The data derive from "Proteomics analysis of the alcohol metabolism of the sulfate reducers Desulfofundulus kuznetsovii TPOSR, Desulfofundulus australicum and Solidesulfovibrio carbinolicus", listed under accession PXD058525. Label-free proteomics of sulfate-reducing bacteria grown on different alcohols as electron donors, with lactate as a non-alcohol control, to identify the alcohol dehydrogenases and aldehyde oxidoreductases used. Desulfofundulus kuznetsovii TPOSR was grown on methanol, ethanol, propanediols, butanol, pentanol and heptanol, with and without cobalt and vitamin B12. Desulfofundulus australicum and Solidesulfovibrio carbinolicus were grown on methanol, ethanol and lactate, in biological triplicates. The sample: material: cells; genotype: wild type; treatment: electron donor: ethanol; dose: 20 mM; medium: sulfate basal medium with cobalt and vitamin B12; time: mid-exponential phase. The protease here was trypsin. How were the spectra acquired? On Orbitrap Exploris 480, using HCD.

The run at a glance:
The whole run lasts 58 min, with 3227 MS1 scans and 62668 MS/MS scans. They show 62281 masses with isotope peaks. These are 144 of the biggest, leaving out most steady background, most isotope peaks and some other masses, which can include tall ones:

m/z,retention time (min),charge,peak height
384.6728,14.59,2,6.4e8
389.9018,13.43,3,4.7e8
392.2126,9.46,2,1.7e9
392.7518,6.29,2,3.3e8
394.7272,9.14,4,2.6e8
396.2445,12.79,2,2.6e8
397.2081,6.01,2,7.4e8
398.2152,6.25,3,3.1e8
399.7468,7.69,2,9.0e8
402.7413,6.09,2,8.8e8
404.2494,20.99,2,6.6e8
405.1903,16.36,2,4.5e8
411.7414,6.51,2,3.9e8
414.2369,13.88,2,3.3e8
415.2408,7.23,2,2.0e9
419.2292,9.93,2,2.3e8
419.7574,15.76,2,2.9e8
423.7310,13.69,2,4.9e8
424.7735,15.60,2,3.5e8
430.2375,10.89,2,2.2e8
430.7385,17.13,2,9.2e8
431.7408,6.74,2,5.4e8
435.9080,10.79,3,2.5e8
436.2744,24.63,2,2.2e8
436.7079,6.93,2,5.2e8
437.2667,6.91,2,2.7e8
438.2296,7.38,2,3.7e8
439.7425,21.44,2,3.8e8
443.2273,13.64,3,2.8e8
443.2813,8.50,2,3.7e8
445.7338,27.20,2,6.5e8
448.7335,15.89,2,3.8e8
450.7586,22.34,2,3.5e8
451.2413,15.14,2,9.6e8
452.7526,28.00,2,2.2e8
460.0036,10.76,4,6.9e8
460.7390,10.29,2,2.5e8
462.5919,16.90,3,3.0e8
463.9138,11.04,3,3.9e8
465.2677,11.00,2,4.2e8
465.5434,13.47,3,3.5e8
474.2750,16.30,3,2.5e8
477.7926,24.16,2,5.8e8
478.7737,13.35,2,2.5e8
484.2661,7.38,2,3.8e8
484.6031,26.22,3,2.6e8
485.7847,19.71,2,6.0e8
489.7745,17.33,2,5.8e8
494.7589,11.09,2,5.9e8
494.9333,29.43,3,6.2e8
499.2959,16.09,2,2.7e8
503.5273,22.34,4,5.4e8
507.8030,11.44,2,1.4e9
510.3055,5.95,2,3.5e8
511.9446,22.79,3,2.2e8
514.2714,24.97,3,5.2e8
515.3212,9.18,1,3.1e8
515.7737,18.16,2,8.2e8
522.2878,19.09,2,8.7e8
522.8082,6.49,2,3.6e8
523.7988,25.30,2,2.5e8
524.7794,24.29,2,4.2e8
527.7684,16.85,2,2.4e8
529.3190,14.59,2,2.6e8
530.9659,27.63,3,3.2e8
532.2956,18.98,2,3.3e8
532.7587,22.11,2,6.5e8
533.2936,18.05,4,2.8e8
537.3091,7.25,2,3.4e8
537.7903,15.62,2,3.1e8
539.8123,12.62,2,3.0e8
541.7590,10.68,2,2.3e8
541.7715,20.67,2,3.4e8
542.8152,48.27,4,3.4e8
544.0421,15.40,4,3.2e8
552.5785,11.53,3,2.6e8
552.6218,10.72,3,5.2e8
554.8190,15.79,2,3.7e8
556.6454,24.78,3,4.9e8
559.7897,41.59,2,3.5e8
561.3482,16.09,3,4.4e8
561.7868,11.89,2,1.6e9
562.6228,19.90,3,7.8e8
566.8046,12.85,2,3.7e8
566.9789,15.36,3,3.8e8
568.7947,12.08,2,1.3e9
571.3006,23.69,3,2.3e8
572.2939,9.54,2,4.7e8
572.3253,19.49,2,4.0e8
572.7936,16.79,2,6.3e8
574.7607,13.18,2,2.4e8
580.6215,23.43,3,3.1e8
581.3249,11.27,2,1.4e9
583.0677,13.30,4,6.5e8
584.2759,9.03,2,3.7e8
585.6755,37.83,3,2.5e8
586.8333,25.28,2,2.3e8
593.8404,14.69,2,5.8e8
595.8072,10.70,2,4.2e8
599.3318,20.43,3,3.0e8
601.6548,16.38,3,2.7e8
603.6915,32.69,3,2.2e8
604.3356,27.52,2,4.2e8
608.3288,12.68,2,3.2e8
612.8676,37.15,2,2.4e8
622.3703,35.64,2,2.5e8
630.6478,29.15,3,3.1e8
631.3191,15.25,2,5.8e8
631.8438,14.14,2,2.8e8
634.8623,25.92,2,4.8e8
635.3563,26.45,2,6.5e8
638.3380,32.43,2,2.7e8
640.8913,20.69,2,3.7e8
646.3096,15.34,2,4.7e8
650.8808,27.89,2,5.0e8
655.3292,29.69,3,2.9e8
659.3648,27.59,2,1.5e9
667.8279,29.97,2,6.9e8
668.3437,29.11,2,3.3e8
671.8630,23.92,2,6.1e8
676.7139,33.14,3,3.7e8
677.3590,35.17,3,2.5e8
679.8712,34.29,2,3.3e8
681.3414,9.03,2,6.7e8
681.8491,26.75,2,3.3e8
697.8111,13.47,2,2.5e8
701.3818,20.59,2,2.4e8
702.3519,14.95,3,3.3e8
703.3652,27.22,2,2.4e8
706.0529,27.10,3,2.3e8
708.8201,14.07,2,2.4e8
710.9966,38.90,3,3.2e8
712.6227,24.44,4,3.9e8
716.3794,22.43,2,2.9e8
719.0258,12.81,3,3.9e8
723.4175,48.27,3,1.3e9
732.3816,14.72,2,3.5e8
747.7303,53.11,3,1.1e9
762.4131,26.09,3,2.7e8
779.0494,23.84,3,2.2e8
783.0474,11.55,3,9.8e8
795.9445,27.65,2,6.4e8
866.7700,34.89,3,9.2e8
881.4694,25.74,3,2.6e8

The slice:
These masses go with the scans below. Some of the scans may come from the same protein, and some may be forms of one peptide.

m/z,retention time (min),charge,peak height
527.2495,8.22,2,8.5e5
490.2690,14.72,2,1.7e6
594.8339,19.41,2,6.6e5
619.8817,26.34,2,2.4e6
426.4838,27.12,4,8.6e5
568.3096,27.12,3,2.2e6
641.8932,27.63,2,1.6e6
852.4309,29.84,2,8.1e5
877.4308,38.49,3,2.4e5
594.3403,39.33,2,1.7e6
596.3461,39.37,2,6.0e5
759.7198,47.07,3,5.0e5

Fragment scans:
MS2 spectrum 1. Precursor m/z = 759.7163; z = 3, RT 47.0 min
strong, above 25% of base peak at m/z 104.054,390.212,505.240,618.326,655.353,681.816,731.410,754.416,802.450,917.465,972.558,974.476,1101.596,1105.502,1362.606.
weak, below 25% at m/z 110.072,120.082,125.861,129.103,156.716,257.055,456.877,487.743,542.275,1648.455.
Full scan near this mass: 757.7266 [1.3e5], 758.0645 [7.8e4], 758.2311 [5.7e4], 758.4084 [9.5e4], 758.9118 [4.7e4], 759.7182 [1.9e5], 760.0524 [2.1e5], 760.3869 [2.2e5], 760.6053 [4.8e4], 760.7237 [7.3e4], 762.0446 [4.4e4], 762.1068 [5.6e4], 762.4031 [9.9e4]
What each peak is:
mz,ion
390.212,y4
505.240,y5
618.326,y6
731.410,y7
802.450,y8
972.558,y10
1101.596,y11
542.275,b5
655.353,b6
917.465,b8
974.476,b9
487.743,b9^2
1105.502,b10
1362.606,b13
681.816,b13^2
104.054,imm M
120.082,imm F
ID: ARQDAIFDGMAEGLAILDSAGR [99%]
Source protein: histidine kinase (C3Y92_16165, A0A4P6HN81, Solidesulfovibrio carbinolicus)

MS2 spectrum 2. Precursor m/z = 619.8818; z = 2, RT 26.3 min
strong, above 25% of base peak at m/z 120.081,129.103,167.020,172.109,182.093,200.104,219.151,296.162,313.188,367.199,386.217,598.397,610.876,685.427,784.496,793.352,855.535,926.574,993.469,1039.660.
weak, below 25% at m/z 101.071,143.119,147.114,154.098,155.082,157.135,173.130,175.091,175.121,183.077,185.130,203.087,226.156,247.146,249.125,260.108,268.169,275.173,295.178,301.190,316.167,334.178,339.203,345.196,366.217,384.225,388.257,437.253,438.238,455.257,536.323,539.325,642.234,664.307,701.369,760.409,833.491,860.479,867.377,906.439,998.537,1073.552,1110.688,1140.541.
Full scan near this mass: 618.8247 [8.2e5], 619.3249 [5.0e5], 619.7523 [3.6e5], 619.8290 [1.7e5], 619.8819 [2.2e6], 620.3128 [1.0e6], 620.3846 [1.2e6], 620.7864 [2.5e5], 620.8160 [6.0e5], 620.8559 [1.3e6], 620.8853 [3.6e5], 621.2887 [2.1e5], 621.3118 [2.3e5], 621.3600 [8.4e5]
What each peak is:
mz,ion
147.114,y1
275.173,y3
388.257,y4
598.397,y6
685.427,y7
784.496,y8
855.535,y9
926.574,y10
1039.660,y11
1110.688,y12
200.104,b2
313.188,b3
384.225,b4
455.257,b5
129.103,y1-H2O
182.093,b2-H2O
183.077,b2-NH3
295.178,b3-H2O
296.162,b3-NH3
366.217,b4-H2O
367.199,b4-NH3
437.253,b5-H2O
438.238,b5-NH3
536.323,b6-H2O
833.491,b9-H2O
101.071,a1
172.109,a2
610.876,p-H2O^2
157.135,int(AL-CO)
185.130,int(AL)
ID: QALAAVSPILGAK [99%]
Source protein: histidine kinase (C3Y92_16165, A0A4P6HN81, Solidesulfovibrio carbinolicus)
Probably mixed in: VFSIEYDPNR (2+, m/z 620.31): y1 175.121, b2 247.146, b3 334.178, y3 386.217, y5 664.307, y6 793.352, y7 906.439, y8 993.469, y9 1140.541

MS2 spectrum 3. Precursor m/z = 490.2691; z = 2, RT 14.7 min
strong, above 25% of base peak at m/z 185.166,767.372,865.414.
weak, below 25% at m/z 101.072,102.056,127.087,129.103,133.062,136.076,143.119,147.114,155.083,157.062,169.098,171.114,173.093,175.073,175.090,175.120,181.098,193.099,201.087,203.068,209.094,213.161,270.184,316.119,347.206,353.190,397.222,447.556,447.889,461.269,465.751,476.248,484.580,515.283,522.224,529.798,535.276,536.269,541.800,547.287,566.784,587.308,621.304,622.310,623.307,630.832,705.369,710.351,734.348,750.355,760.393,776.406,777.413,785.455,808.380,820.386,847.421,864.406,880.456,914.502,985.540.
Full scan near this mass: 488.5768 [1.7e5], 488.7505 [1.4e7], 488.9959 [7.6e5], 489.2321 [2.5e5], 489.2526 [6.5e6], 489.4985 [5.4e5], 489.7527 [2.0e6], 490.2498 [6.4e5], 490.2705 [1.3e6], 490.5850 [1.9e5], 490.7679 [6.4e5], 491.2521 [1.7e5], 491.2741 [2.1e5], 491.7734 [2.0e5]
What each peak is:
mz,ion
175.120,y1
347.206,y3
476.248,y4
547.287,y5
710.351,y6
767.372,y7
880.456,y8
213.161,b2
270.184,b3
185.166,a2
143.119,int(LG-CO)
155.083,int(TA-H2O)
171.114,int(LG)
173.093,int(TA)
201.087,int(AE)
102.056,imm E
136.076,imm Y
ID: VLGYAETAR [99%]
Source protein: histidine kinase (C3Y92_16165, A0A4P6HN81, Solidesulfovibrio carbinolicus)

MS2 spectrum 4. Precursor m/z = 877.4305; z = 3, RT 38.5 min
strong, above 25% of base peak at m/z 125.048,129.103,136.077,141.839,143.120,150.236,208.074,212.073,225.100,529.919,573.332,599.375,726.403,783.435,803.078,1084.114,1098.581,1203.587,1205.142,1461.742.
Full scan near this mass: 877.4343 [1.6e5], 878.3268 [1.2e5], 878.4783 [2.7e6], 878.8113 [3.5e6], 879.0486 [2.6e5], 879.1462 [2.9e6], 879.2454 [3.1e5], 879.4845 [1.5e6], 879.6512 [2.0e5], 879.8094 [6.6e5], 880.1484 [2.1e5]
What each peak is:
mz,ion
726.403,y6
783.435,y7
1098.581,y10
1461.742,y13
1203.587,y23^2
225.100,b2
136.077,imm Y
ID: SHPTFGGDADLATYVDSLGPHLGFR [60%]
Source protein: histidine kinase (C3Y92_16165, A0A4P6HN81, Solidesulfovibrio carbinolicus), if the peptide is right

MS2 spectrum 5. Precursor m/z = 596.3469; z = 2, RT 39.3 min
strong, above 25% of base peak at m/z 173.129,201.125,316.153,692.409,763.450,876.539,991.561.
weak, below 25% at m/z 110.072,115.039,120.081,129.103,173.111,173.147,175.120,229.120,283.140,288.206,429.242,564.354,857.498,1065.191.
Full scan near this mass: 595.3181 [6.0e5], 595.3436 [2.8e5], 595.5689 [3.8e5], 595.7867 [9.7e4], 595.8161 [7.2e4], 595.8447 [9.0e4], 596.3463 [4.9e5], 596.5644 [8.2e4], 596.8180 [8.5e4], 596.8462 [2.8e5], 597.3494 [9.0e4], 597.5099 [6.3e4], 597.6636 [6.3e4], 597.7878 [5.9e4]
What each peak is:
mz,ion
175.120,y1
288.206,y2
564.354,y4
692.409,y5
763.450,y6
876.539,y7
991.561,y8
201.125,b2
316.153,b3
429.242,b4
173.129,a2
229.120,int(LD)
ID: SLDLAQYLLR [99%]
Source protein: histidine kinase (C3Y92_16165, A0A4P6HN81, Solidesulfovibrio carbinolicus)

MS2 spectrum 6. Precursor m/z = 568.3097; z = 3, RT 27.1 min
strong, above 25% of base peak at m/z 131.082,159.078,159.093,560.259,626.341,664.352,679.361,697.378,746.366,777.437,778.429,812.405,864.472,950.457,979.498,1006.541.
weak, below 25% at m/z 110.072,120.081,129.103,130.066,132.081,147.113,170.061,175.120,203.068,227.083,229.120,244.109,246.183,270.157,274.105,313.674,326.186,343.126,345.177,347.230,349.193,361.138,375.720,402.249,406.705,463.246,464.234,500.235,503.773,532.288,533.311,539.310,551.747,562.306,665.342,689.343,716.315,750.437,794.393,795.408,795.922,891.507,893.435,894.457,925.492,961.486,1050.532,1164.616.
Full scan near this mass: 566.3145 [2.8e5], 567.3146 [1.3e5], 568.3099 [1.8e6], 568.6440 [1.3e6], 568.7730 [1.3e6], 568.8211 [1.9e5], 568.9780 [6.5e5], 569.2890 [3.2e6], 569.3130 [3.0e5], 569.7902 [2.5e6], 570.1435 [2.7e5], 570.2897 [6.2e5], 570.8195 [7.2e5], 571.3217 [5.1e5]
What each peak is:
mz,ion
175.120,y1
402.249,y3
539.310,y4
270.157,y4^2
626.341,y5
313.674,y5^2
697.378,y6
349.193,y6^2
812.405,y7
406.705,y7^2
925.492,y8
463.246,y8^2
795.408,y13^2
532.288,b4
679.361,b5
778.429,b6
891.507,b7
1006.541,b8
503.773,b8^2
1164.616,b10
794.393,y7-H2O
750.437,a6
562.306,p-H2O^3
110.072,imm H
120.081,imm F
ID: IFRDFVIDASHNLR [99%]
Source protein: histidine kinase (C3Y92_16165, A0A4P6HN81, Solidesulfovibrio carbinolicus)
Probably mixed in: SADSIMWTVK (2+, m/z 569.29): y1 147.113, b2 159.078, y2 246.183, b3 274.105, y3 347.230, b4 361.138, y4 533.311, y5 664.352, y6 777.437, y7 864.472, y8 979.498, y9 1050.532

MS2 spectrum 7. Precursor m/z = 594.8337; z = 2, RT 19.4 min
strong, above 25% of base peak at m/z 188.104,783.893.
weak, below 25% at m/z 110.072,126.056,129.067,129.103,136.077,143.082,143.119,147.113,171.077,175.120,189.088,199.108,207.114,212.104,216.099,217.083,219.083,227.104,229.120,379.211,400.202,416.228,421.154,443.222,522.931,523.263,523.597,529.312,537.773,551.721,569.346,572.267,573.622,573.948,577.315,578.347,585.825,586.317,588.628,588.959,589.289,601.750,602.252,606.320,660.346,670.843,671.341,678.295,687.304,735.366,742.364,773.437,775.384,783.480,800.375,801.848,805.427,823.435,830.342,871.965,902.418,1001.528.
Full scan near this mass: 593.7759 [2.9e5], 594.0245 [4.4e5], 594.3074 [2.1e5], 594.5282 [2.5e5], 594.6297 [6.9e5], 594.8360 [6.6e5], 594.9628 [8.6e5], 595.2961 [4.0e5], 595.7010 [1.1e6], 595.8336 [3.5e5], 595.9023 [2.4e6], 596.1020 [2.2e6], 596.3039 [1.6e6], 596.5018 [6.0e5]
What each peak is:
mz,ion
175.120,y1
416.228,y4
529.312,y5
805.427,y7
660.346,b6
773.437,b7
1001.528,y9-NH3
143.119,a2
585.825,p-H2O^2
586.317,p-NH3^2
ID: AVGRFELPSGR [90%]
Source protein: histidine kinase (C3Y92_16165, A0A4P6HN81, Solidesulfovibrio carbinolicus)

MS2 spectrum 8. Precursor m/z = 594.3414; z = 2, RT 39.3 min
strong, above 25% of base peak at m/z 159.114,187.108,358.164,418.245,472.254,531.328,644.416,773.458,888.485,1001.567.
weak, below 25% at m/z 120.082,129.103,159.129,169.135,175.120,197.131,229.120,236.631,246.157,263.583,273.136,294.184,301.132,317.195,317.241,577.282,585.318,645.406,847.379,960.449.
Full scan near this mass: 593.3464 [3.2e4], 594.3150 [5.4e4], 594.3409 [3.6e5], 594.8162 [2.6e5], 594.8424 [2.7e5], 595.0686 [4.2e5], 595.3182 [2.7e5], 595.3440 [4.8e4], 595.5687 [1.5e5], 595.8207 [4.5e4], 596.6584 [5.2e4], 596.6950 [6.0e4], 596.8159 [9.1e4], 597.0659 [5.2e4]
What each peak is:
mz,ion
175.120,y1
246.157,y2
317.195,y3
418.245,y4
531.328,y5
644.416,y6
773.458,y7
888.485,y8
1001.567,y9
187.108,b2
159.114,a2
229.120,int(ID)
358.164,int(IDE)
ID: SVIDELLTAAR [99%]
Source protein: histidine kinase (C3Y92_16165, A0A4P6HN81, Solidesulfovibrio carbinolicus)

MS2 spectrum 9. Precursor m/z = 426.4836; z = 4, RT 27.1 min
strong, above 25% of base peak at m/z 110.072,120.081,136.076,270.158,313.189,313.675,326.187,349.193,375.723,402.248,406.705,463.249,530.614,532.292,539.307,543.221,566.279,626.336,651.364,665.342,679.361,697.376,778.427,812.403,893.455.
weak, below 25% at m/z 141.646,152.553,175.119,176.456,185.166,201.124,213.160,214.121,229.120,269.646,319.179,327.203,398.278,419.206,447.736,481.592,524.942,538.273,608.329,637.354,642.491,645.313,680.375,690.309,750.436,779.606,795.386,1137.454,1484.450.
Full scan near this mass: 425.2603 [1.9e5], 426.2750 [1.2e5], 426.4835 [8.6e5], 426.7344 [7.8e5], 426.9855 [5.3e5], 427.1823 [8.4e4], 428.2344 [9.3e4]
Same neutral mass as scan 6, in a different charge state and at about the same time. Recurring here: scan 6's y4^2, y5, y5^2, y6, y6^2, y7, y7^2 and y8^2.
What each peak is:
mz,ion
175.119,y1
402.248,y3
539.307,y4
270.158,y4^2
626.336,y5
313.675,y5^2
697.376,y6
349.193,y6^2
812.403,y7
406.705,y7^2
463.249,y8^2
481.592,y12^3
530.614,y13^3
532.292,b4
679.361,b5
778.427,b6
608.329,y5-H2O
795.386,y7-NH3
651.364,a5
750.436,a6
185.166,int(VI-CO)
201.124,int(ID-CO)
213.160,int(VI)
229.120,int(ID)
419.206,int(FRD)
566.279,int(FRDF)
110.072,imm H
120.081,imm F
ID: IFRDFVIDASHNLR [99%]
Source protein: histidine kinase (C3Y92_16165, A0A4P6HN81, Solidesulfovibrio carbinolicus)

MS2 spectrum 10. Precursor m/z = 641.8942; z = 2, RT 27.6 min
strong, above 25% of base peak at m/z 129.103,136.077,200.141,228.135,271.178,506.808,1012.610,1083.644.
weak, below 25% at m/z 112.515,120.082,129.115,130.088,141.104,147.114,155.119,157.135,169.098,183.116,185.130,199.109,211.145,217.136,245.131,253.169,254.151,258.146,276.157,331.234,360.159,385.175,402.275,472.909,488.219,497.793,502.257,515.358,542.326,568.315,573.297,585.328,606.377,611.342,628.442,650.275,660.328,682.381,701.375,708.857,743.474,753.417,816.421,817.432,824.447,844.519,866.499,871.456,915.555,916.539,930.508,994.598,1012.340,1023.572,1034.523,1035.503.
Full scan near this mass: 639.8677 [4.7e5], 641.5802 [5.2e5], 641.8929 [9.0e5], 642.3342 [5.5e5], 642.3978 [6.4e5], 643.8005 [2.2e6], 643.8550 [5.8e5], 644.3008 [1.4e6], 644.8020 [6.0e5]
What each peak is:
mz,ion
147.114,y1
331.234,y3
402.275,y4
515.358,y5
628.442,y6
743.474,y7
844.519,y8
915.555,y9
1012.610,y10
506.808,y10^2
1083.644,y11
542.326,y11^2
606.377,y12^2
200.141,b2
271.178,b3
129.103,y1-H2O
130.088,y1-NH3
994.598,y10-H2O
183.116,b2-NH3
253.169,b3-H2O
254.151,b3-NH3
141.104,int(AP-CO)
157.135,int(LA-CO)
169.098,int(AP)
185.130,int(LA)
385.175,int(PATD)
611.342,int(PATDLL)
ID: AKAPATDLLAALK [99%]
Source protein: histidine kinase (C3Y92_16165, A0A4P6HN81, Solidesulfovibrio carbinolicus)

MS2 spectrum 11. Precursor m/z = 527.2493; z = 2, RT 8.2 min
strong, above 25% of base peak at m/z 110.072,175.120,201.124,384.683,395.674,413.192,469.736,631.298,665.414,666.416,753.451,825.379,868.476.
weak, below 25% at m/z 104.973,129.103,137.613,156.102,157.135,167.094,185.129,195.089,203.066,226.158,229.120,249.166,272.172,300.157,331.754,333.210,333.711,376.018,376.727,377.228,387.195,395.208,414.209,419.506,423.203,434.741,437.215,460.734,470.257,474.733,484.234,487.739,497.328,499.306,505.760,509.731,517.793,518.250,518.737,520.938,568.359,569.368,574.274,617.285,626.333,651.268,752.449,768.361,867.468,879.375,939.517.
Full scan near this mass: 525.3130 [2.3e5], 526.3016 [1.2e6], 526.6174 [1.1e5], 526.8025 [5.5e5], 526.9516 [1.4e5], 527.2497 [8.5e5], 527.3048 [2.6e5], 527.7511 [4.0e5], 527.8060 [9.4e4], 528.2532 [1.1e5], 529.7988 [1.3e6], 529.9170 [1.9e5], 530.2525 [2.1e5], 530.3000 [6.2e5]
What each peak is:
mz,ion
175.120,y1
437.215,y3
574.274,y4
631.298,y5
768.361,y6
384.683,y6^2
825.379,y7
413.192,y7^2
469.736,y8^2
229.120,b2
423.203,b4
617.285,b6
879.375,b8
460.734,y8-H2O^2
201.124,a2
395.208,a4
518.250,p-H2O^2
518.737,p-NH3^2
167.094,int(GH-CO)
195.089,int(GH)
110.072,imm H
ID: DIGHGHFDR [99%]
Source protein: histidine kinase (C3Y92_16165, A0A4P6HN81, Solidesulfovibrio carbinolicus)

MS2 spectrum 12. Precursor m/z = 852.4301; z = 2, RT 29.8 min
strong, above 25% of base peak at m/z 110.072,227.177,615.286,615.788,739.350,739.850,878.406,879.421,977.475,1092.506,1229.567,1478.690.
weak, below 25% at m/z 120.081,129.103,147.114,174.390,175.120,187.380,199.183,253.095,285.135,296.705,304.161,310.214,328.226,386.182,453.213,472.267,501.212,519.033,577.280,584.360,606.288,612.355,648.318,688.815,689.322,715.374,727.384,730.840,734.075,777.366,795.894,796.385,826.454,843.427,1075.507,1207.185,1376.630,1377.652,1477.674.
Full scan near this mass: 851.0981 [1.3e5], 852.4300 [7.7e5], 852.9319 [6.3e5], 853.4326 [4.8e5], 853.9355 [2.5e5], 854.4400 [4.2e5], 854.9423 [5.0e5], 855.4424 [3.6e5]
What each peak is:
mz,ion
175.120,y1
304.161,y2
577.280,y5
648.318,y6
777.366,y7
878.406,y8
977.475,y9
1092.506,y10
1229.567,y11
615.286,y11^2
1376.630,y12
688.815,y12^2
1477.674,y13
739.350,y13^2
795.894,y14^2
227.177,b2
328.226,b3
612.355,b5
727.384,b6
826.454,b7
606.288,y11-H2O^2
730.840,y13-NH3^2
310.214,b3-H2O
199.183,a2
584.360,a5
843.427,p-H2O^2
253.095,int(HD)
285.135,int(FH)
386.182,int(TFH)
453.213,int(HDVT)
501.212,int(TFHD)
110.072,imm H
120.081,imm F
615.788,y11^2+i
689.322,y12^2+i
739.850,y13^2+i
ID: ILTFHDVTEAAAMER [99%]
Source protein: histidine kinase (C3Y92_16165, A0A4P6HN81, Solidesulfovibrio carbinolicus)

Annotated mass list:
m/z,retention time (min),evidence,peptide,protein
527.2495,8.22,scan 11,DIGHGHFDR,histidine kinase (A0A4P6HN81)
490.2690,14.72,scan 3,VLGYAETAR,histidine kinase (A0A4P6HN81)
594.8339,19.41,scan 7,AVGRFELPSGR,histidine kinase (A0A4P6HN81)
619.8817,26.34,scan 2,QALAAVSPILGAK,histidine kinase (A0A4P6HN81)
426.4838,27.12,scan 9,IFRDFVIDASHNLR,histidine kinase (A0A4P6HN81)
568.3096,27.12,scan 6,IFRDFVIDASHNLR,histidine kinase (A0A4P6HN81)
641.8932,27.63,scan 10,AKAPATDLLAALK,histidine kinase (A0A4P6HN81)
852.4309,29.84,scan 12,ILTFHDVTEAAAMER,histidine kinase (A0A4P6HN81)
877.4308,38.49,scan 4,SHPTFGGDADLATYVDSLGPHLGFR (uncertain),"histidine kinase (A0A4P6HN81), if the peptide is right"
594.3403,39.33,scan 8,SVIDELLTAAR,histidine kinase (A0A4P6HN81)
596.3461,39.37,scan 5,SLDLAQYLLR,histidine kinase (A0A4P6HN81)
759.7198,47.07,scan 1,ARQDAIFDGMAEGLAILDSAGR,histidine kinase (A0A4P6HN81)

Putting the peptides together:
- Scans 1, 2, 3, 5, 6, 7, 8, 9, 10, 11 and 12: 10 peptides of histidine kinase (C3Y92_16165, A0A4P6HN81, Solidesulfovibrio carbinolicus). These scans cover residues 48-57, 209-217, 253-274, 322-332, 349-377, 383-391, 420-430 and 438-463 of its 555 residues. Scan 4 may belong here too.